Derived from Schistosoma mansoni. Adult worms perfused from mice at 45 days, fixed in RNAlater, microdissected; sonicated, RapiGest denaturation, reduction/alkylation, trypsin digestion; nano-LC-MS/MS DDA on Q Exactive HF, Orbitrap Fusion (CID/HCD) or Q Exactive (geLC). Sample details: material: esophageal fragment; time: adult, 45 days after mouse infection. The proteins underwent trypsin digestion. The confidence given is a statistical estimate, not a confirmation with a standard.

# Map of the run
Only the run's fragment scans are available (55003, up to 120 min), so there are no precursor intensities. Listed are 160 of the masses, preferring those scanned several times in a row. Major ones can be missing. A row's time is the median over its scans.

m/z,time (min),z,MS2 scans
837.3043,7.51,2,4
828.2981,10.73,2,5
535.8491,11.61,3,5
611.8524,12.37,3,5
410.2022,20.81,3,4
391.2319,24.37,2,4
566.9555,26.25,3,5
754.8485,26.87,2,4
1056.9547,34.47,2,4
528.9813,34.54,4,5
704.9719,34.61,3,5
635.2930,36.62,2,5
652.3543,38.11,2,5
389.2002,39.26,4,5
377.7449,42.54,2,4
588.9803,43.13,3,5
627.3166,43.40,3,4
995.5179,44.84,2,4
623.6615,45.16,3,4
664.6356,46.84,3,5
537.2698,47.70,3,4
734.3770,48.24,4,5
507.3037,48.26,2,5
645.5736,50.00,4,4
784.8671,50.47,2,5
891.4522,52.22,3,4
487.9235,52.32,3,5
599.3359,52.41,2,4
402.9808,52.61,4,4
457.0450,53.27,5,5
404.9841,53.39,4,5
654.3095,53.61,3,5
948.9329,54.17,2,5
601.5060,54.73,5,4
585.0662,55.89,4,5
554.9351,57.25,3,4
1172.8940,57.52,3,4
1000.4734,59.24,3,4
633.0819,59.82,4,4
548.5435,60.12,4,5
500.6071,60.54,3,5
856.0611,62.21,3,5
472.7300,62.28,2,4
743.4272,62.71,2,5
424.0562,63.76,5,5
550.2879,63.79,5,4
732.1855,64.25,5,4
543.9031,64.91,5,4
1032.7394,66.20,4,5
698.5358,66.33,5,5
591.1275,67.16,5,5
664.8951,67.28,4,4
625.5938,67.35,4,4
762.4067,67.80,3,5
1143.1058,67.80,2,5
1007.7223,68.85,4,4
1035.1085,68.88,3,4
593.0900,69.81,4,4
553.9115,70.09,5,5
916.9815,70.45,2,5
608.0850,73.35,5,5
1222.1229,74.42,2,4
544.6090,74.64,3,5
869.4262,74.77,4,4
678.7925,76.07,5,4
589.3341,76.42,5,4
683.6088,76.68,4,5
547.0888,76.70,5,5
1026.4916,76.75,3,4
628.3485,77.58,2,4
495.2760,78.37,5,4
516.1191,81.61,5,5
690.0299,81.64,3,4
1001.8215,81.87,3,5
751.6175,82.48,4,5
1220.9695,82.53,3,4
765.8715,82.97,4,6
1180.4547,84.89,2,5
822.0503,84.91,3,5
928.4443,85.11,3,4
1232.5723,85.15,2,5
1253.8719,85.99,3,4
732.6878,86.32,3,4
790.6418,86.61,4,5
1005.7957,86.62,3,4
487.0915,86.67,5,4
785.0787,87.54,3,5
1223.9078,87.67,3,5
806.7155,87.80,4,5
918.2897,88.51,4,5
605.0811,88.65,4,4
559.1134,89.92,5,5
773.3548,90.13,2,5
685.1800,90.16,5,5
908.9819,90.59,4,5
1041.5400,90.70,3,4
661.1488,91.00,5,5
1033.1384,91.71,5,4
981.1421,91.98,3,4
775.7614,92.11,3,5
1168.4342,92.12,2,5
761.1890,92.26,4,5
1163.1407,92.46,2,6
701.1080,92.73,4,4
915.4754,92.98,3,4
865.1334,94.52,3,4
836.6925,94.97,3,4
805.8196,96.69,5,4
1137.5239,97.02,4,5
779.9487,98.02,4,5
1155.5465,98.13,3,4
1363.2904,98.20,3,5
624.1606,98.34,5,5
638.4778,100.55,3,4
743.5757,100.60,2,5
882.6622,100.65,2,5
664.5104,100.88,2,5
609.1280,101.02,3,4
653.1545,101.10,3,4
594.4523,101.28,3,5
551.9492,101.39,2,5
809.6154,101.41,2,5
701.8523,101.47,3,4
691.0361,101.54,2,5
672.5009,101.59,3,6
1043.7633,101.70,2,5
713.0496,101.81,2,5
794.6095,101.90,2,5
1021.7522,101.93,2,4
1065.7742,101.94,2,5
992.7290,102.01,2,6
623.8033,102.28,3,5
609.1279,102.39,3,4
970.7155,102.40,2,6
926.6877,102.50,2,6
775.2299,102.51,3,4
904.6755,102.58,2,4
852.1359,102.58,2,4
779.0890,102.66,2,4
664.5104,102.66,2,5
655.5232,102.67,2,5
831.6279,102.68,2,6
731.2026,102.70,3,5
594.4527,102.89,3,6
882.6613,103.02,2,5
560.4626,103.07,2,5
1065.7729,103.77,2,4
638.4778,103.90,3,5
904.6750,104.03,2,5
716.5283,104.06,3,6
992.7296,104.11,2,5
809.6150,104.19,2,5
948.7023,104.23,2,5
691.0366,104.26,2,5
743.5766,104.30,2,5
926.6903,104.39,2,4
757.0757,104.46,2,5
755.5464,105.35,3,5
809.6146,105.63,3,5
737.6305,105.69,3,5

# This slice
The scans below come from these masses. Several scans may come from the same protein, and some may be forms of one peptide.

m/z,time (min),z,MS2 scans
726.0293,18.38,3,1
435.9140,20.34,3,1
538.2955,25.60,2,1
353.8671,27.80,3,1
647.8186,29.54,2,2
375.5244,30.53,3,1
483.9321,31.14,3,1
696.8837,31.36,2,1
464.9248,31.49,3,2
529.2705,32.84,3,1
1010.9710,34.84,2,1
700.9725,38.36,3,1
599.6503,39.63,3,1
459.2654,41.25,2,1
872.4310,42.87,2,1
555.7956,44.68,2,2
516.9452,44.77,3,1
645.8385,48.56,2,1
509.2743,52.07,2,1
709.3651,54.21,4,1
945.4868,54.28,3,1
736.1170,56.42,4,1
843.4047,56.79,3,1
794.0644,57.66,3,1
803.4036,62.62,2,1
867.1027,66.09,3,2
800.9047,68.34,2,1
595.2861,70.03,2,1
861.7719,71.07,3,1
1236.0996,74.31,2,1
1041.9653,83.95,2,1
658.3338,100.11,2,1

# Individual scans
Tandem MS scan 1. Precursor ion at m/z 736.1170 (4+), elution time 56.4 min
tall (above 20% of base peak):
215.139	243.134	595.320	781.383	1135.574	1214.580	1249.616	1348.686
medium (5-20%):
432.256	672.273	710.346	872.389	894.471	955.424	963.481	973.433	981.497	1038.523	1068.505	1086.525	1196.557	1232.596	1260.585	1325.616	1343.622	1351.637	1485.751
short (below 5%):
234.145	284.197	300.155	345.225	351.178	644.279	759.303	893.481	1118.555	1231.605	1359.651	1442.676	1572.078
Peak identities: 1135.574 (y11) | 1249.616 (y12) | 215.139 (a2) | 595.320 (y5) | 781.383 (y7) | 1348.686 (y13) | 243.134 (b2) | 710.346 (y6) | 1038.523 (y10) | 981.497 (y9) | 894.471 (y8) | 432.256 (y4) | 963.481 (y9-H2O) | 1232.596 (y12-NH3) | 1485.751 (y14) | 300.155 (b3) | 1118.555 (y11-NH3) | 1231.605 (y12-H2O) | 345.225 (y3) | 351.178 (HVN internal)
Best hit: LEGGTDFGHSITIQHVNPGSIADYSGLR
Posterior probability: 98%
Alternatives: nothing close
Protein: Putative pdz and lim domain protein (G4VPH8)

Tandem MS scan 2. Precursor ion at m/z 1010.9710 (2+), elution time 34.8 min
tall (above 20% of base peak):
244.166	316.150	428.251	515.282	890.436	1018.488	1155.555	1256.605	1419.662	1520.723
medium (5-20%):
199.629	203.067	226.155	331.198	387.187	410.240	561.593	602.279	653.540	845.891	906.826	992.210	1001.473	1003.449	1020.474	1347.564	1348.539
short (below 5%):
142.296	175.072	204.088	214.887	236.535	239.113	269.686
Peak identities: 244.166 (y2) | 1256.605 (y11) | 1419.662 (y12) | 428.251 (y4) | 1155.555 (y10) | 316.150 (b3) | 515.282 (y5) | 1018.488 (y9) | 890.436 (y8) | 1520.723 (y13) | 226.155 (y2-H2O) | 410.240 (y4-H2O) | 1003.449 (b9) | 1001.473 (y9-NH3) | 331.198 (y3) | 387.187 (b4) | 602.279 (b6) | 203.067 (b2) | 239.113 (TH internal) | 175.072 (a2)
Best hit: SDIANTYTHQNNFSPSPK
Posterior probability: 99%
Alternatives: nothing close
Protein: Putative pdz and lim domain protein (G4VPH8)

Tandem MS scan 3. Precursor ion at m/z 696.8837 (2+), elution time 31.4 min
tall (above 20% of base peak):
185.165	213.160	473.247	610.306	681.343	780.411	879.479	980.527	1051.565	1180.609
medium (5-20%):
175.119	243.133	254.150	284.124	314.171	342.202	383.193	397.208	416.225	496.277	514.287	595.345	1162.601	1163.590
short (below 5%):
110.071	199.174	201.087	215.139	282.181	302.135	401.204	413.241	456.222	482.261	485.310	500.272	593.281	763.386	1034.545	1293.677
Peak identities: 780.411 (y8) | 681.343 (y7) | 980.527 (y10) | 1180.609 (y12) | 1051.565 (y11) | 879.479 (y9) | 473.247 (y5) | 185.165 (a2) | 610.306 (y6) | 213.160 (b2) | 342.202 (b3) | 496.277 (b5-H2O) | 416.225 (y4) | 595.345 (b6-H2O) | 1162.601 (y12-H2O) | 284.124 (EAT-H2O internal) | 243.133 (LE internal) | 314.171 (LEA internal) | 1163.590 (y12-NH3) | 514.287 (b5) | 175.119 (y1) | 456.222 (y5-NH3) | 413.241 (b4) | 1034.545 (y11-NH3) | 302.135 (EAT internal) | 593.281 (y6-NH3) | 110.071 (imm(H)) | 401.204 (EATV internal) | 201.087 (EA internal) | 763.386 (y8-NH3) | 215.139 (LE-CO internal)
Best hit: VLEATVVAHGPGSR
Posterior probability: 99%
Alternatives: nothing close
Protein: 10 kDa heat shock protein, mitochondrial (G4VML2)

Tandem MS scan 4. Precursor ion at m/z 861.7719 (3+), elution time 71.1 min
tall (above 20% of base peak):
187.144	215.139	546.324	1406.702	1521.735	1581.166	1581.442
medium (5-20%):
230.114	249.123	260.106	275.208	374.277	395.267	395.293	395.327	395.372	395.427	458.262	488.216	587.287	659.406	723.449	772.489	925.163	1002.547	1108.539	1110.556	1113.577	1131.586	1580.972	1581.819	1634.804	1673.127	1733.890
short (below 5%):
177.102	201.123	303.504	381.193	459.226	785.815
Peak identities: 187.144 (a2) | 215.139 (b2) | 1521.735 (y13) | 1406.702 (y12) | 546.324 (y5) | 1002.547 (y9) | 1131.586 (y10) | 260.106 (MQ internal) | 1634.804 (y14) | 659.406 (y6) | 1110.556 (y19-H2O 2+) | 1733.890 (y15) | 1113.577 (y10-H2O) | 275.208 (y2) | 249.123 (TF internal) | 374.277 (y3) | 230.114 (QT internal) | 772.489 (y7)
Best hit: TLMQQTFVLDFQEDDLIGDVKK
Posterior probability: 99%
Alternatives: nothing close
Protein: UV excision repair protein RAD23 (Rad23, A9CBJ4)

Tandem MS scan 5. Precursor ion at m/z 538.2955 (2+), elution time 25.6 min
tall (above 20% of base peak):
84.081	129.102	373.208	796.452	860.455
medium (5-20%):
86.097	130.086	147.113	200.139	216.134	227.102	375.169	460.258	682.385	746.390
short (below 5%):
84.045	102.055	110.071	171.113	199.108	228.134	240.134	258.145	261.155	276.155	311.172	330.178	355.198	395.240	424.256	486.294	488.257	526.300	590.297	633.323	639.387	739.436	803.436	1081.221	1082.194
Peak identities: 129.102 (y1-H2O) | 860.455 (y8) | 373.208 (y3) | 84.081 (imm(K-NH3)) | 796.452 (y8-CH4SO) | 216.134 (b2) | 375.169 (GGIM(+15.99) internal) | 86.097 (imm(L/I)) | 147.113 (y1) | 130.086 (y1-NH3) | 199.108 (b2-NH3) | 486.294 (y4) | 84.045 (imm(E-H2O)) | 228.134 (GGI internal) | 633.323 (y5) | 803.436 (y7) | 276.155 (y2) | 639.387 (b7-CH4SO) | 526.300 (b6-CH4SO) | 739.436 (y7-CH4SO) | 102.055 (imm(E)) | 590.297 (b6) | 330.178 (b4) | 355.198 (y3-H2O) | 258.145 (y2-H2O)
Best hit: SKGGIM(+15.99)IPEK
Posterior probability: 99%
Alternatives: nothing close
Protein: 10 kDa heat shock protein, mitochondrial (G4VML2)

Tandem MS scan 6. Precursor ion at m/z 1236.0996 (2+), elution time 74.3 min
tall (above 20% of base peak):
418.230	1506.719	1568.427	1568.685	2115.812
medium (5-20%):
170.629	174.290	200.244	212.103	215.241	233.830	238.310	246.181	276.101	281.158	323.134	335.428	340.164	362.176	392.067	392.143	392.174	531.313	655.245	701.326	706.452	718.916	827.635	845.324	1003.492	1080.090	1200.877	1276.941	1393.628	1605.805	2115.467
Peak identities: 1506.719 (y13) | 418.230 (y4) | 1393.628 (y12) | 246.181 (y2) | 531.313 (y5) | 1605.805 (y14) | 1003.492 (y9) | 362.176 (b3) | 701.326 (b6-H2O)
Best hit: TLM(+15.99)QQTFVLDFQEDDLIGDVK
Posterior probability: 90%
Alternatives: nothing close
Protein: UV excision repair protein RAD23 (Rad23, A9CBJ4)

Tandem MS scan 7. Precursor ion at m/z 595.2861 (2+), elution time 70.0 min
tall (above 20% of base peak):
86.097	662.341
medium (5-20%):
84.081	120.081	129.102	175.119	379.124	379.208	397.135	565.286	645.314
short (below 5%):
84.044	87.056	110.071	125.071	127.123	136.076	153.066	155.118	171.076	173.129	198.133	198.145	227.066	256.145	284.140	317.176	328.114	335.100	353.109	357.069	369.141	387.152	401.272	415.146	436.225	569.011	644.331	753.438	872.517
Peak identities: 662.341 (y5) | 86.097 (imm(L/I)) | 397.135 (b4-H2O) | 645.314 (y5-NH3) | 120.081 (imm(F)) | 175.119 (y1) | 565.286 (y4) | 379.208 (y3) | 284.140 (PW internal) | 256.145 (PW-CO internal) | 227.066 (b2) | 84.044 (a1) | 328.114 (b3) | 415.146 (b4) | 387.152 (a4)
Best hit: (-17.03)-QDTSIPWGFR
Posterior probability: 99%
Alternatives: nothing close
Protein: Putative pdz and lim domain protein (G4VPH8)

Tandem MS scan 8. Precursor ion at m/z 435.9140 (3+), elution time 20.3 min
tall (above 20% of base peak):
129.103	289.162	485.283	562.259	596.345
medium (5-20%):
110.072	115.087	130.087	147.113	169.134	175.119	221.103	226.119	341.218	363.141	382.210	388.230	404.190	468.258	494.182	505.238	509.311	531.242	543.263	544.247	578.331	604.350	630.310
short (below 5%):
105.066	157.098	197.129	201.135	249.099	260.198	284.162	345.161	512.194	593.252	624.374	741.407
Peak identities: 485.283 (y4) | 596.345 (b6) | 289.162 (y2) | 578.331 (b6-H2O) | 175.119 (y1) | 226.119 (PQ internal) | 388.230 (y3) | 509.311 (b5) | 468.258 (y4-NH3) | 169.134 (PV-CO internal) | 157.098 (b3 2+) | 284.162 (PVS internal) | 197.129 (PV internal)
Best hit: SPKPVSPQPVNR
Posterior probability: 99%
Alternatives: nothing close
Protein: Putative pdz and lim domain protein (G4VPH8)

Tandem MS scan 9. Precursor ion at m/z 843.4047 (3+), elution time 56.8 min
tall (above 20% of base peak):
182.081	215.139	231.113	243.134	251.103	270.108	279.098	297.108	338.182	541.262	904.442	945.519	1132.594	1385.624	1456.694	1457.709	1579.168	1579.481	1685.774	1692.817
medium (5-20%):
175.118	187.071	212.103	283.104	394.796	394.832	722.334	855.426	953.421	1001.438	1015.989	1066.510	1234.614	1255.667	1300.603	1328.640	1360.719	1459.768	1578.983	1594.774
Peak identities: 182.081 (y1) | 297.108 (y2) | 215.139 (a2) | 541.262 (PGSIAD internal) | 338.182 (HSI internal) | 1457.709 (b14 M+1) | 243.134 (b2) | 1456.694 (b14) | 1692.817 (b16) | 279.098 (y2-H2O) | 1001.438 (b10) | 1328.640 (b13) | 722.334 (y7) | 1015.989 (b20-NH3 2+)
Best hit: LEGGTDFGHSITIQHVNPGSIADY
Posterior probability: 90%
Alternatives: nothing close
Protein: Putative pdz and lim domain protein (G4VPH8)

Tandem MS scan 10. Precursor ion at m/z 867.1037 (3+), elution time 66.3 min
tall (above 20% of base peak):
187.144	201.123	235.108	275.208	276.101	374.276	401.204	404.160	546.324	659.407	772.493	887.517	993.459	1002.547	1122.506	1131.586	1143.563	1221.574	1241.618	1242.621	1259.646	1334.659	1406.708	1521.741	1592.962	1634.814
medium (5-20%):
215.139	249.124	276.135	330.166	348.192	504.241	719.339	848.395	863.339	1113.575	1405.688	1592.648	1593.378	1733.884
Against scan 4, the neutral mass is about 16.00 Da heavier. Shared peaks include scan 4's y6, y7, y9, y10, y12, y13, y14 and y15.
Peak identities: 1131.586 (y10) | 187.144 (a2) | 546.324 (y5) | 1521.741 (y13) | 1634.814 (y14) | 887.517 (y8) | 1002.547 (y9) | 772.493 (y7) | 659.407 (y6) | 1242.621 (y11-NH3) | 276.101 (M(+15.99)Q internal) | 1259.646 (y11) | 404.160 (M(+15.99)QQ internal) | 374.276 (y3) | 1406.708 (y12) | 275.208 (y2) | 215.139 (b2) | 249.124 (TF internal) | 719.339 (b6) | 348.192 (TFV internal) | 848.395 (b7-H2O) | 1113.575 (y10-H2O) | 1733.884 (y15) | 276.135 (FQ internal)
Best hit: TLM(+15.99)QQTFVLDFQEDDLIGDVKK
Posterior probability: 99%
Alternatives: nothing close
Protein: UV excision repair protein RAD23 (Rad23, A9CBJ4)

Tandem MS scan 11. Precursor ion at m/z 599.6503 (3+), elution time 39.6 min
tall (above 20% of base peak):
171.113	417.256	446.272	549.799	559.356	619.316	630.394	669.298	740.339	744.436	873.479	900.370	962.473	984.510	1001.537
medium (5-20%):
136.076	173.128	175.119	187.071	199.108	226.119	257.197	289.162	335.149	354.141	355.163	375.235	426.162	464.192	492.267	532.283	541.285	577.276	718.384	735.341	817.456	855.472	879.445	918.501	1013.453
Peak identities: 1001.537 (b10-CH4SO) | 918.501 (b9) | 879.445 (y8) | 173.128 (a2)
Best hit: VTESGFVVVM(+15.99)SVSKPSK
Posterior probability: 40%
Alternatives: another sequence or form - 60%
Protein: UV excision repair protein RAD23 (Rad23, A9CBJ4), if the peptide is right
Probably mixed in: GEIC(+57.02)YLEC(+57.02)R, 2+, precursor 600.26. Ions: 175.119 (y1) | 187.071 (b2) | 335.149 (y2) | 464.192 (y3) | 577.276 (y4) | 740.339 (y5) | 900.370 (y6) | 1013.453 (y7)

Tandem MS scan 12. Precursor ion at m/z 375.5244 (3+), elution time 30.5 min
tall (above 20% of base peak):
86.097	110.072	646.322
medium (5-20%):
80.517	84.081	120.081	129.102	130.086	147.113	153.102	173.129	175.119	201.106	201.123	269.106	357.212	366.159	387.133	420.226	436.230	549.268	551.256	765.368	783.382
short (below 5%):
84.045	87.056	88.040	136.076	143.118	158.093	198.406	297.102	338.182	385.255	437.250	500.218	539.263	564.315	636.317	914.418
Peak identities: 86.097 (imm(L/I)) | 646.322 (y5) | 110.072 (imm(H)) | 84.081 (imm(K-NH3)) | 129.102 (y1-H2O) | 387.133 (PEC(+57.02) internal) | 147.113 (y1) | 366.159 (PMH internal) | 420.226 (y3) | 130.086 (y1-NH3) | 269.106 (MH internal) | 549.268 (y4) | 783.382 (y6) | 765.368 (y6-H2O) | 84.045 (imm(E-H2O)) | 500.218 (PEC(+57.02)L internal) | 914.418 (y7)
Best hit: IPMHPEC(+57.02)LK
Posterior probability: 99%
Alternatives: nothing close
Protein: Putative pdz and lim domain protein (G4VPH8)

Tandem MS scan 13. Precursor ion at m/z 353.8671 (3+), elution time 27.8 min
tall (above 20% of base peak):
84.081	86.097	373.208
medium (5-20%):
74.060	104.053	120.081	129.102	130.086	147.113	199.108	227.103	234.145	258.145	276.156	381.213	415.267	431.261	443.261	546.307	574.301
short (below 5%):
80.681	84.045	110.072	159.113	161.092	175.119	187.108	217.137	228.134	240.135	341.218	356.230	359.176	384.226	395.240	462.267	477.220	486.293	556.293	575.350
Against scan 5, this peptide measures about 16.00 Da lighter. Recurring here: scan 5's y1, y2, y3 and y4. Shifted by that mass: scan 5's b6 to 574.301.
Peak identities: 86.097 (imm(L/I)) | 373.208 (y3) | 84.081 (imm(K-NH3)) | 129.102 (y1-H2O) | 104.053 (imm(M)) | 147.113 (y1) | 199.108 (b2-NH3) | 227.103 (PE internal) | 574.301 (b6) | 258.145 (y2-H2O) | 443.261 (b5) | 130.086 (y1-NH3) | 276.156 (y2) | 546.307 (a6) | 74.060 (y1 2+) | 415.267 (a5) | 486.293 (y4) | 228.134 (GGI internal) | 359.176 (GGIM internal) | 556.293 (b6-H2O) | 84.045 (imm(E-H2O)) | 187.108 (y3 2+) | 356.230 (KGGI internal)
Best hit: SKGGIMIPEK
Posterior probability: 99%
Alternatives: nothing close
Protein: 10 kDa heat shock protein, mitochondrial (G4VML2)

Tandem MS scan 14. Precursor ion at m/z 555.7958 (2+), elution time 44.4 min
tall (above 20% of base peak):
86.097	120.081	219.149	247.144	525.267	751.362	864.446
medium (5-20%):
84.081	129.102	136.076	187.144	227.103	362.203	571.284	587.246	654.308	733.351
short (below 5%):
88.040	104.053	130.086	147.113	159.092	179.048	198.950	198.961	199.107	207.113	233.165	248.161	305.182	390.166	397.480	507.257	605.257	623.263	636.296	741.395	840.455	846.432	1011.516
Peak identities: 751.362 (y7) | 219.149 (a2) | 247.144 (b2) | 120.081 (imm(F)) | 525.267 (y5) | 86.097 (imm(L/I)) | 864.446 (y8) | 362.203 (y4) | 654.308 (y6) | 733.351 (y7-H2O) | 227.103 (PE internal) | 129.102 (y1-H2O) | 136.076 (imm(Y)) | 84.081 (imm(K-NH3)) | 147.113 (y1) | 199.107 (PE-CO internal) | 605.257 (PEYGGT internal) | 1011.516 (y9) | 305.182 (y3) | 507.257 (y5-H2O) | 390.166 (PEY internal) | 636.296 (y6-H2O) | 248.161 (y2) | 846.432 (y8-H2O) | 130.086 (y1-NH3)
Best hit: VFLPEYGGTK
Posterior probability: 99%
Alternatives: nothing close
Protein: 10 kDa heat shock protein, mitochondrial (G4VML2)

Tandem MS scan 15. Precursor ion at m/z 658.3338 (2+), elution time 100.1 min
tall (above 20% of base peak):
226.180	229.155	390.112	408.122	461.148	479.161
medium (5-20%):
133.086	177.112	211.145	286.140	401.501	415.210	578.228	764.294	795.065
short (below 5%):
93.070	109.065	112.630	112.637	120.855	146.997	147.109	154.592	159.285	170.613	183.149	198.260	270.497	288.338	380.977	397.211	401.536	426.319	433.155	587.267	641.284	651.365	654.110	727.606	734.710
Peak identities: 229.155 (y2) | 390.112 (b3-H2O) | 461.148 (b4-H2O) | 408.122 (b3) | 479.161 (b4) | 578.228 (b5) | 764.294 (b7) | 211.145 (y2-H2O) | 286.140 (AVD internal) | 397.211 (DALP internal)
Best hit: C(+39.99)YTAVDALPLPL
Posterior probability: 40%
Alternatives: another sequence or form - 60%
Protein: Putative nucleolar protein family A member (G4V8R9), if the peptide is right

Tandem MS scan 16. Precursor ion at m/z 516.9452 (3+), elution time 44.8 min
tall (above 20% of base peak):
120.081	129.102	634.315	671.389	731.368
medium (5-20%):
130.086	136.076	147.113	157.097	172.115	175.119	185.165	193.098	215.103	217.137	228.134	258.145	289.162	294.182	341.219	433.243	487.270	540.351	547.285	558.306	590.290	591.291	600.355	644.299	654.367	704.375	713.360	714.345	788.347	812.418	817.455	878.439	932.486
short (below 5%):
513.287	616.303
Peak identities: 120.081 (imm(F)) | 731.368 (y7) | 634.315 (y6) | 129.102 (y1-H2O) | 671.389 (b6) | 228.134 (LN internal) | 878.439 (y8) | 600.355 (b5) | 547.285 (y5) | 147.113 (y1) | 713.360 (y7-H2O) | 433.243 (y4) | 258.145 (y2-NH3) | 654.367 (b6-NH3) | 341.219 (LNI internal) | 714.345 (y7-NH3) | 130.086 (y1-NH3) | 487.270 (b4) | 616.303 (y6-H2O)
Best hit: MKLNIAFPSNGTQK
Posterior probability: 99%
Alternatives: nothing close
Protein: 40S ribosomal protein S6 (G4LXT2)

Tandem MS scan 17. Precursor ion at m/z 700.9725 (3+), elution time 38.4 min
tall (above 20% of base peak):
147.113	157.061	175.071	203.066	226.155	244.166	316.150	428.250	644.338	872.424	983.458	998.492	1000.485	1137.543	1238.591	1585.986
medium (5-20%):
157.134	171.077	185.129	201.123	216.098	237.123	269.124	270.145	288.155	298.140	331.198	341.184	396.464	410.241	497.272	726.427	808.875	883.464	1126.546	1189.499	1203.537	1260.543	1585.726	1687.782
Compared with scan 2, this peptide measures about 79.97 Da heavier. The peaks in common include scan 2's b2, b3, y2, y3 and y4.
Peak identities: 244.166 (y2) | 428.250 (y4) | 1238.591 (y11-H3PO4) | 203.066 (b2) | 316.150 (b3) | 1137.543 (y10-H3PO4) | 1000.485 (y9-H3PO4) | 872.424 (y8-H3PO4) | 644.338 (y6-H3PO4) | 175.071 (a2) | 226.155 (y2-H2O) | 147.113 (y1) | 410.241 (y4-H2O) | 157.134 (IA-CO internal) | 331.198 (y3) | 288.155 (a3) | 216.098 (NT internal) | 497.272 (y5-H3PO4) | 185.129 (IA internal) | 808.875 (y14-H3PO4 2+) | 1687.782 (y15-H3PO4) | 298.140 (b3-H2O)
Best hit: SDIANTYTHQNNFS(+79.97)PSPK
Posterior probability: 98%
Alternatives: nothing close
Protein: Putative pdz and lim domain protein (G4VPH8)

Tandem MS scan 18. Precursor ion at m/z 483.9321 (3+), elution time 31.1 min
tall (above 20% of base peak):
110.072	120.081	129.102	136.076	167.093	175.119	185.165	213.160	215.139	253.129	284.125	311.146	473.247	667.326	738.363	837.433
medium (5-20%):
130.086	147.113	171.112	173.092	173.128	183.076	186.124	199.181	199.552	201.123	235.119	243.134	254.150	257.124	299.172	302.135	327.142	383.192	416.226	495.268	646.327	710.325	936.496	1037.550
Relative to scan 3, the neutral mass is about 57.02 Da heavier. The peaks in common include scan 3's b2, y1, y4 and y5. Shifted by that mass: that scan's y6 to 667.326, y7 to 738.363, y8 to 837.433, y9 to 936.496, y10 to 1037.550.
Peak identities: 185.165 (a2) | 738.363 (y7) | 837.433 (y8) | 473.247 (y5) | 110.072 (imm(H)) | 667.326 (y6) | 213.160 (b2) | 215.139 (LE-CO internal) | 175.119 (y1) | 284.125 (EAT-H2O internal) | 243.134 (LE internal) | 173.128 (TV-CO internal) | 173.092 (AT internal) | 416.226 (y4) | 201.123 (TV internal) | 171.112 (VA internal) | 1037.550 (y10) | 936.496 (y9) | 302.135 (EAT internal)
Best hit: VLEATVVAH(+57.02)GPGSR
Posterior probability: 90%
Alternatives: nothing close
Protein: 10 kDa heat shock protein, mitochondrial (G4VML2)

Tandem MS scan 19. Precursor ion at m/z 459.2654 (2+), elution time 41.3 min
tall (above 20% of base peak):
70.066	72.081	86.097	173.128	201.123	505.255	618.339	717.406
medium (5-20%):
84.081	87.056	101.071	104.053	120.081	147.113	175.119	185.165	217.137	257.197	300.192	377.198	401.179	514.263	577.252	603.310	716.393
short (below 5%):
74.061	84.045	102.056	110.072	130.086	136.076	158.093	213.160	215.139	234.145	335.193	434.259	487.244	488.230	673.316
Peak identities: 86.097 (imm(L/I)) | 173.128 (a2) | 618.339 (y5) | 717.406 (y6) | 201.123 (b2) | 505.255 (y4) | 72.081 (imm(V)) | 175.119 (y1) | 185.165 (LV-CO internal) | 104.053 (imm(M)) | 101.071 (imm(Q)) | 377.198 (y3) | 300.192 (b3) | 488.230 (y4-NH3) | 213.160 (LV internal) | 84.045 (imm(Q-NH3)) | 158.093 (y1-NH3) | 487.244 (y4-H2O)
Best hit: SLVIQAMR
Posterior probability: 99%
Alternatives: nothing close
Protein: UV excision repair protein RAD23 (Rad23, A9CBJ4)

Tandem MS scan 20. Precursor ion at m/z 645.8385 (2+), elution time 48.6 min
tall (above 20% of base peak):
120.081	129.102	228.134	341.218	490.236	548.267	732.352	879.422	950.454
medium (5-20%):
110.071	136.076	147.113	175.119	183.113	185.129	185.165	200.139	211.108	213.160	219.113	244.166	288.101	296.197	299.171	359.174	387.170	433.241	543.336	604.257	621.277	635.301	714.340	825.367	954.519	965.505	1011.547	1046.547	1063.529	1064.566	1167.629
Peak identities: 228.134 (b2) | 732.352 (y7) | 120.081 (imm(F)) | 879.422 (y8) | 950.454 (y9) | 548.267 (y5) | 341.218 (b3) | 129.102 (y1-H2O) | 433.241 (y4) | 635.301 (y6) | 200.139 (a2) | 211.108 (b2-NH3) | 714.340 (y7-H2O) | 147.113 (y1) | 299.171 (NIA internal) | 219.113 (AF internal) | 185.129 (IA internal)
Best hit: LNIAFPSN(+0.98)GTQK
Posterior probability: 98%
Alternatives: nothing close
Protein: 40S ribosomal protein S6 (G4LXT2)

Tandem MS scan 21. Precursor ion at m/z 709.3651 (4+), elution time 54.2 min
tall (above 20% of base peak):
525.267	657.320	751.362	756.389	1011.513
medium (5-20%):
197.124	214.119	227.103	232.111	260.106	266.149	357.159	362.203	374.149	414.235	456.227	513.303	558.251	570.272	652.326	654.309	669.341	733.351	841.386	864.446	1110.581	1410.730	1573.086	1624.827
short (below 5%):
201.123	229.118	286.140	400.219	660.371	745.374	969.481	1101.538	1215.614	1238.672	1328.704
Against scan 14, the neutral mass is about 1723.85 Da heavier. The peaks in common include that scan's y4, y5, y6, y7, y8 and y9.
Peak identities: 751.362 (y7) | 756.389 (b7) | 657.320 (b6) | 1011.513 (y9) | 525.267 (y5) | 864.446 (y8) | 1410.730 (y13) | 1110.581 (y10) | 357.159 (PVC(+57.02) internal) | 558.251 (b5) | 669.341 (PVC(+57.02)VNV internal) | 362.203 (y4) | 570.272 (PVC(+57.02)VN internal) | 374.149 (C(+57.02)VN internal) | 232.111 (VC(+57.02)-CO internal) | 456.227 (VPVC(+57.02) internal) | 733.351 (y7-H2O) | 214.119 (VN internal) | 654.309 (y6) | 414.235 (KGEV internal) | 227.103 (PE internal) | 260.106 (VC(+57.02) internal) | 1238.672 (y11) | 286.140 (GEV internal) | 400.219 (VGDK internal) | 201.123 (EV-CO internal) | 229.118 (EV internal)
Best hit: NEKGEVVPVC(+57.02)VNVGDKVFLPEYGGTK
Posterior probability: 90%
Alternatives: nothing close
Protein: 10 kDa heat shock protein, mitochondrial (G4VML2)

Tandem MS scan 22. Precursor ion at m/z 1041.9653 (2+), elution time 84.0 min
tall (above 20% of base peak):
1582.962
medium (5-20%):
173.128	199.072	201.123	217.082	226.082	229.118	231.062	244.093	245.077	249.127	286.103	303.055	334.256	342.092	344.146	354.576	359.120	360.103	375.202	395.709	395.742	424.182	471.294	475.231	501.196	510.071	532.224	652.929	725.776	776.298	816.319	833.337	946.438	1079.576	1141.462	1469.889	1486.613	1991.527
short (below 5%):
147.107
Peak identities: 359.120 (b3) | 360.103 (DDE internal) | 249.127 (y2) | 833.337 (b8) | 244.093 (b2) | 946.438 (b9) | 816.319 (b8-NH3) | 501.196 (b5) | 226.082 (b2-H2O) | 342.092 (b3-NH3) | 344.146 (LDD internal) | 375.202 (NFL internal)
Best hit: NEDAAANFLLSESLDDEMV
Posterior probability: 90%
Alternatives: nothing close
Protein: UV excision repair protein RAD23 (Rad23, A9CBJ4)

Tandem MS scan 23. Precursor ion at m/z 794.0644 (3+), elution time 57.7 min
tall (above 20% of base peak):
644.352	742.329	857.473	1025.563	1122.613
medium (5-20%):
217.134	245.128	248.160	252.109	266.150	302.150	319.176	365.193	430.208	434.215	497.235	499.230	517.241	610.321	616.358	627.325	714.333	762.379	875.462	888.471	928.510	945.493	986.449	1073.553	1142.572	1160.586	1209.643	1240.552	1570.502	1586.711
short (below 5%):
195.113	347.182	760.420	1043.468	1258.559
Peak identities: 1122.613 (y11) | 857.473 (y8) | 1025.563 (y10) | 644.352 (b6-H3PO4) | 742.329 (b6) | 1240.552 (b11-H2O) | 434.215 (b4-H3PO4) | 1160.586 (b11-H3PO4) | 928.510 (y9) | 714.333 (a6) | 430.208 (PFGQ internal) | 217.134 (PF-CO internal) | 517.241 (PFGQS internal) | 252.109 (b2) | 1209.643 (y12) | 497.235 (PGENV internal) | 266.150 (PPA internal) | 888.471 (b8-H3PO4) | 248.160 (y2) | 945.493 (b9-H3PO4) | 245.128 (PF internal) | 986.449 (b8) | 1073.553 (b10-H3PO4) | 302.150 (PFG internal) | 610.321 (PGENVL internal) | 365.193 (b3) | 1258.559 (b11) | 1043.468 (b9) | 195.113 (PP internal) | 760.420 (y7) | 347.182 (b3-H2O)
Best hit: HNIS(+79.97)PLPFGQSPPAPGENVLTK
Posterior probability: 98%
Alternatives: nothing close
Protein: Putative pdz and lim domain protein (G4VPH8)

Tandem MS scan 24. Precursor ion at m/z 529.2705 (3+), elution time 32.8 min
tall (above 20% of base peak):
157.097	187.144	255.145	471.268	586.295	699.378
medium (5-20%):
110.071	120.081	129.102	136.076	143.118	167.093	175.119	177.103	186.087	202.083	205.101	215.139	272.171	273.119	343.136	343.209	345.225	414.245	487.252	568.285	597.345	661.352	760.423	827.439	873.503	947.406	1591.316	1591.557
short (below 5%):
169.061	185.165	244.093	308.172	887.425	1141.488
Peak identities: 586.295 (y6) | 471.268 (y5) | 187.144 (a2) | 699.378 (y7) | 255.145 (y2-NH3) | 175.119 (y1) | 343.209 (y3) | 272.171 (y2) | 215.139 (b2) | 186.087 (NA internal) | 414.245 (y4) | 273.119 (SNA internal) | 487.252 (b5) | 568.285 (y6-H2O) | 827.439 (y8) | 202.083 (SN internal) | 244.093 (DGA internal) | 887.425 (b9)
Best hit: TLSNATGNQLDGAAPR
Posterior probability: 99%
Alternatives: nothing close
Protein: Putative pdz and lim domain protein (G4VPH8)

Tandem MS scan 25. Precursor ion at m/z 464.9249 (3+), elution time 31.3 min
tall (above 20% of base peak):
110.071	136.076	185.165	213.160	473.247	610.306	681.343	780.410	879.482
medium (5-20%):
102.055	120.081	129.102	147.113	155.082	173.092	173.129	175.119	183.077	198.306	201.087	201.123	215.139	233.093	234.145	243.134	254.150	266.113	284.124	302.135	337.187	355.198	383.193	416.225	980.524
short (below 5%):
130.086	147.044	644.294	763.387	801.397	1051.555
Same neutral mass as scan 3, at another charge and at about the same time. Shared peaks include that scan's y4, y5, y6, y7, y8, y9, y10 and y11.
Peak identities: 681.343 (y7) | 780.410 (y8) | 185.165 (a2) | 473.247 (y5) | 610.306 (y6) | 879.482 (y9) | 213.160 (b2) | 110.071 (imm(H)) | 284.124 (EAT-H2O internal) | 201.123 (TV internal) | 416.225 (y4) | 302.135 (EAT internal) | 243.134 (LE internal) | 215.139 (LE-CO internal) | 173.129 (TV-CO internal) | 173.092 (AT internal) | 201.087 (EA internal) | 980.524 (y10) | 175.119 (y1) | 102.055 (imm(E)) | 183.077 (EA-H2O internal) | 155.082 (GP internal) | 1051.555 (y11) | 763.387 (y8-NH3)
Best hit: VLEATVVAHGPGSR
Posterior probability: 99%
Alternatives: nothing close
Protein: 10 kDa heat shock protein, mitochondrial (G4VML2)

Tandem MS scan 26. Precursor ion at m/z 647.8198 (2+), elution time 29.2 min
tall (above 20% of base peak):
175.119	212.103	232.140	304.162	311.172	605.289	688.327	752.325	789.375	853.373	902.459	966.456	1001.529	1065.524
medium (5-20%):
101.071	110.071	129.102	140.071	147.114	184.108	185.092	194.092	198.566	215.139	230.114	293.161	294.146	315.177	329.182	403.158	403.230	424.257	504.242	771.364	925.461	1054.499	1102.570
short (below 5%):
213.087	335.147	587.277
Peak identities: 789.375 (y7-CH4SO) | 902.459 (y8-CH4SO) | 853.373 (y7) | 1001.529 (y9-CH4SO) | 966.456 (y8) | 212.103 (b2-H2O) | 605.289 (y5) | 752.325 (y6) | 688.327 (y6-CH4SO) | 175.119 (y1) | 311.172 (b3-H2O) | 304.162 (y2) | 1065.524 (y9) | 230.114 (b2) | 101.071 (a1) | 294.146 (y5-H2O 2+) | 504.242 (y4) | 329.182 (b3) | 424.257 (b4-H2O) | 215.139 (LT internal) | 1102.570 (y10-CH4SO) | 213.087 (b2-NH3) | 587.277 (y5-H2O)
Best hit: QTVLTM(+15.99)TAEER
Posterior probability: 99%
Alternatives: nothing close
Protein: UV excision repair protein RAD23 (Rad23, A9CBJ4)

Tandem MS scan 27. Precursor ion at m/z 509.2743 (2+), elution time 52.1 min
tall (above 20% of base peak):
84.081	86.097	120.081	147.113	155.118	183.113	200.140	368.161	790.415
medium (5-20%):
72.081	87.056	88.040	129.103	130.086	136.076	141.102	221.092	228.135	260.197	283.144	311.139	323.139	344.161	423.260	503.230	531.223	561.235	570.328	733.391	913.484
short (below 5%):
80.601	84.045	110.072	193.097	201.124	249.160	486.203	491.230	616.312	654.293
Peak identities: 200.140 (a2) | 86.097 (imm(L/I)) | 368.161 (GYF internal) | 790.415 (y6) | 120.081 (imm(F)) | 147.113 (y1) | 84.081 (imm(K-NH3)) | 136.076 (imm(Y)) | 260.197 (y2) | 129.103 (y1-H2O) | 531.223 (GYFY internal) | 423.260 (y3) | 311.139 (YF internal) | 130.086 (y1-NH3) | 283.144 (YF-CO internal) | 570.328 (y4) | 221.092 (GY internal) | 228.135 (b2) | 87.056 (a1) | 733.391 (y5) | 193.097 (GY-CO internal)
Best hit: NIGYFYIK
Posterior probability: 99%
Alternatives: nothing close
Protein: Putative pdz and lim domain protein (G4VPH8)

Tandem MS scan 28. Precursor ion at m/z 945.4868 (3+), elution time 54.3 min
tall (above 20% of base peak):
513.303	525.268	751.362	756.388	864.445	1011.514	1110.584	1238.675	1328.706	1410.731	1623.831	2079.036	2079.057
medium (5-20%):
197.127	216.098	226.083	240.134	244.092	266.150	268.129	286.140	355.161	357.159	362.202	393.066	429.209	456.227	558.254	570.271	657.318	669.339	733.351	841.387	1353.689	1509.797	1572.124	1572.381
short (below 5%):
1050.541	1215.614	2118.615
The same neutral mass as scan 21, at another charge and at about the same time. Recurring here: that scan's y4, y5, y7, y8, y9, y10, y11 and y13.
Peak identities: 751.362 (y7) | 1011.514 (y9) | 1410.731 (y13) | 2079.057 (y19) | 756.388 (b7) | 525.268 (y5) | 864.445 (y8) | 1110.584 (y10) | 1623.831 (y15) | 1238.675 (y11) | 286.140 (GEV internal) | 669.339 (PVC(+57.02)VNV internal) | 657.318 (b6) | 570.271 (PVC(+57.02)VN internal) | 362.202 (y4) | 1353.689 (y12) | 357.159 (PVC(+57.02) internal) | 733.351 (y7-H2O) | 456.227 (VPVC(+57.02) internal) | 216.098 (a2) | 558.254 (b5) | 429.209 (b4) | 1509.797 (y14) | 197.127 (VP internal) | 226.083 (b2-H2O) | 244.092 (b2) | 355.161 (b3-NH3) | 268.129 (GEV-H2O internal)
Best hit: NEKGEVVPVC(+57.02)VNVGDKVFLPEYGGTK
Posterior probability: 99%
Alternatives: nothing close
Protein: 10 kDa heat shock protein, mitochondrial (G4VML2)

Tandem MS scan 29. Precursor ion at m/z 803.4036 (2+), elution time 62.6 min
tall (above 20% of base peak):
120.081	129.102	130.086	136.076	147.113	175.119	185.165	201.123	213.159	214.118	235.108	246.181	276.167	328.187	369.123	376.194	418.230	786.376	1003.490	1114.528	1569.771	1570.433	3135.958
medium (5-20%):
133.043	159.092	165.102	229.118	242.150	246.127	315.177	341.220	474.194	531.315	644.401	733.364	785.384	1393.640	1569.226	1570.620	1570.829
Against scan 6, this peptide measures about 865.39 Da lighter. Recurring here: scan 6's y2, y4, y5, y9 and y12.
Peak identities: 120.081 (imm(F)) | 185.165 (a2) | 129.102 (y1-H2O) | 1003.490 (y9) | 418.230 (y4) | 147.113 (y1) | 328.187 (b3) | 213.159 (b2) | 246.181 (y2) | 130.086 (y1-NH3) | 1114.528 (y10-NH3) | 201.123 (LD-CO internal) | 229.118 (LD internal) | 531.315 (y5) | 644.401 (y6) | 1393.640 (y12)
Best hit: VLDFQEDDLIGDVK
Posterior probability: 99%
Alternatives: nothing close
Protein: UV excision repair protein RAD23 (Rad23, A9CBJ4)

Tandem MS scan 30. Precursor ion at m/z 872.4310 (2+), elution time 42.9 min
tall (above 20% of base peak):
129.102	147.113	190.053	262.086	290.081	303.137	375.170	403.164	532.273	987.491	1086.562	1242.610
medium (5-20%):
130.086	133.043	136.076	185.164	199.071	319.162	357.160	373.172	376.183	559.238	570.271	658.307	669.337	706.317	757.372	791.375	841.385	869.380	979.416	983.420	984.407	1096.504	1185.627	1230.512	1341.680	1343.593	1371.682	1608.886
Peak identities: 987.491 (y9) | 129.102 (y1-H2O) | 1086.562 (y10) | 147.113 (y1) | 532.273 (y5) | 1096.504 (b10-NH3) | 658.307 (b6) | 1371.682 (y13) | 130.086 (y1-NH3) | 559.238 (b5) | 357.160 (PVC(+57.02) internal) | 757.372 (b7) | 570.271 (PVC(+57.02)VN internal) | 133.043 (imm(C(cam))) | 1185.627 (y11) | 373.172 (b3) | 791.375 (y7) | 319.162 (y3) | 669.337 (PVC(+57.02)VNV internal)
Best hit: N(+0.98)EKGEVVPVC(+57.02)VNVGDK
Posterior probability: 95%
Alternatives: nothing close
Protein: 10 kDa heat shock protein, mitochondrial (G4VML2)

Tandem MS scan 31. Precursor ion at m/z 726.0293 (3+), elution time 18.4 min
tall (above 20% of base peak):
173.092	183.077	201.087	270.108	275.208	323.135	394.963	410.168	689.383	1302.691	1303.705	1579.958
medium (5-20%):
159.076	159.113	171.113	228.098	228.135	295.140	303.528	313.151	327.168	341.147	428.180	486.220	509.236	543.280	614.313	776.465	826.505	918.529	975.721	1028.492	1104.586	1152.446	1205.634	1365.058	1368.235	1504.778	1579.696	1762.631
Peak identities: 689.383 (y6) | 1303.705 (y12 M+1) | 1302.691 (y12) | 270.108 (b3-H2O) | 275.208 (y2) | 173.092 (a2) | 201.087 (b2) | 183.077 (b2-H2O) | 918.529 (y8) | 1104.586 (y10) | 341.147 (b4-H2O) | 313.151 (NPT internal) | 228.135 (VQ internal) | 295.140 (NPT-H2O internal) | 428.180 (b5-H2O) | 1205.634 (y11) | 614.313 (PTGETK internal) | 543.280 (PTTDK internal) | 159.076 (AS internal) | 486.220 (PTGET internal)
Best hit: EASASVQSNPTGETKPTTDKK
Posterior probability: 90%
Alternatives: nothing close
Protein: UV excision repair protein RAD23 (Rad23, A9CBJ4)

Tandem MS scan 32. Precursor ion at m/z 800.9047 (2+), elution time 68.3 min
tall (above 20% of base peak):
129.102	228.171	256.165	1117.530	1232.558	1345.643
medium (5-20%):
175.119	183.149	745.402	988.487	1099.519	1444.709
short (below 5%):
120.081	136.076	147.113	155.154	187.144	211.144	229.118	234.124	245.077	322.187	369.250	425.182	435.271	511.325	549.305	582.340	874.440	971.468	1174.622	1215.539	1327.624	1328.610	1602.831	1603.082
Peak identities: 1345.643 (y10) | 129.102 (a1) | 228.171 (a2) | 1232.558 (y9) | 1117.530 (y8) | 256.165 (b2) | 988.487 (y7) | 1444.709 (y11) | 745.402 (y5) | 175.119 (y1) | 1099.519 (y8-H2O) | 582.340 (y4) | 120.081 (imm(F)) | 136.076 (imm(Y)) | 435.271 (y3) | 874.440 (y6) | 322.187 (y2) | 1327.624 (y10-H2O) | 229.118 (LD internal) | 1328.610 (y10-NH3) | 1215.539 (y9-NH3) | 971.468 (y7-NH3) | 369.250 (b3) | 245.077 (DE internal)
Best hit: (+57.02)-VVLDENEYFLFR
Posterior probability: 75%
Alternatives: another sequence or form - 25%
Protein: 10 kDa heat shock protein, mitochondrial (G4VML2), if the peptide is right

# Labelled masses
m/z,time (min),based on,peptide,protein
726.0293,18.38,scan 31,EASASVQSNPTGETKPTTDKK,Rad23
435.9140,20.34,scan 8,SPKPVSPQPVNR,Putative pdz and lim domain protein (G4VPH8)
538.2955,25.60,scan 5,SKGGIM(+15.99)IPEK,"10 kDa heat shock protein, mitochondrial (G4VML2)"
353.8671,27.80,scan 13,SKGGIMIPEK,"10 kDa heat shock protein, mitochondrial (G4VML2)"
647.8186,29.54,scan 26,QTVLTM(+15.99)TAEER,Rad23
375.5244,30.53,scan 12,IPMHPEC(+57.02)LK,Putative pdz and lim domain protein (G4VPH8)
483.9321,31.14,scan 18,VLEATVVAH(+57.02)GPGSR,"10 kDa heat shock protein, mitochondrial (G4VML2)"
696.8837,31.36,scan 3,VLEATVVAHGPGSR,"10 kDa heat shock protein, mitochondrial (G4VML2)"
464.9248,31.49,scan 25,VLEATVVAHGPGSR,"10 kDa heat shock protein, mitochondrial (G4VML2)"
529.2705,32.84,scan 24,TLSNATGNQLDGAAPR,Putative pdz and lim domain protein (G4VPH8)
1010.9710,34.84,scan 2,SDIANTYTHQNNFSPSPK,Putative pdz and lim domain protein (G4VPH8)
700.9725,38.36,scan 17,SDIANTYTHQNNFS(+79.97)PSPK,Putative pdz and lim domain protein (G4VPH8)
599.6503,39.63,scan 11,VTESGFVVVM(+15.99)SVSKPSK (only a guess),"Rad23, if the peptide is right"
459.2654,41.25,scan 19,SLVIQAMR,Rad23
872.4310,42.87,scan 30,N(+0.98)EKGEVVPVC(+57.02)VNVGDK,"10 kDa heat shock protein, mitochondrial (G4VML2)"
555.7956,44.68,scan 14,VFLPEYGGTK,"10 kDa heat shock protein, mitochondrial (G4VML2)"
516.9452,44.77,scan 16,MKLNIAFPSNGTQK,40S ribosomal protein S6 (G4LXT2)
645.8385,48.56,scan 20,LNIAFPSN(+0.98)GTQK,40S ribosomal protein S6 (G4LXT2)
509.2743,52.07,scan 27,NIGYFYIK,Putative pdz and lim domain protein (G4VPH8)
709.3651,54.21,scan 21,NEKGEVVPVC(+57.02)VNVGDKVFLPEYGGTK,"10 kDa heat shock protein, mitochondrial (G4VML2)"
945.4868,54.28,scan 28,NEKGEVVPVC(+57.02)VNVGDKVFLPEYGGTK,"10 kDa heat shock protein, mitochondrial (G4VML2)"
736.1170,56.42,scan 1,LEGGTDFGHSITIQHVNPGSIADYSGLR,Putative pdz and lim domain protein (G4VPH8)
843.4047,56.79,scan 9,LEGGTDFGHSITIQHVNPGSIADY,Putative pdz and lim domain protein (G4VPH8)
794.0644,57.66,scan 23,HNIS(+79.97)PLPFGQSPPAPGENVLTK,Putative pdz and lim domain protein (G4VPH8)
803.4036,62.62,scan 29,VLDFQEDDLIGDVK,Rad23
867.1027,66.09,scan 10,TLM(+15.99)QQTFVLDFQEDDLIGDVKK,Rad23
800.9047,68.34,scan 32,(+57.02)-VVLDENEYFLFR (uncertain),"10 kDa heat shock protein, mitochondrial (G4VML2), if the peptide is right"
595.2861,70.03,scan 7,(-17.03)-QDTSIPWGFR,Putative pdz and lim domain protein (G4VPH8)
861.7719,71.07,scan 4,TLMQQTFVLDFQEDDLIGDVKK,Rad23
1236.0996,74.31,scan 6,TLM(+15.99)QQTFVLDFQEDDLIGDVK,Rad23
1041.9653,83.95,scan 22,NEDAAANFLLSESLDDEMV,Rad23
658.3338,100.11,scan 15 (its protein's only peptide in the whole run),C(+39.99)YTAVDALPLPL (only a guess),"Putative nucleolar protein family A member (G4V8R9), if the peptide is right (rests on one peptide)"

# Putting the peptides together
- Scans 1, 2, 7, 8, 9, 12, 17, 23, 24 and 27: 9 peptides of Putative pdz and lim domain protein (G4VPH8). These scans cover residues 13-50, 89-106, 112-123, 171-192, 225-240, 269-277 and 287-294 of its 321 residues.
- Scans 3, 5, 13, 14, 18, 21, 25, 28 and 30: 5 peptides of 10 kDa heat shock protein, mitochondrial (G4VML2). These scans cover residues 27-36 and 41-80 of its 102 residues. Scan 32 may belong here too.
- Scans 4, 6, 10, 19, 22, 26, 29 and 31: 7 peptides of UV excision repair protein RAD23 (Rad23, A9CBJ4). These scans cover residues 7-28, 84-104, 168-175, 300-310 and 336-354 of its 354 residues. Scan 11 may belong here too.
- Scans 16 and 20: 2 peptides of 40S ribosomal protein S6 (G4LXT2). These scans cover residues 1-14 of its 248 residues.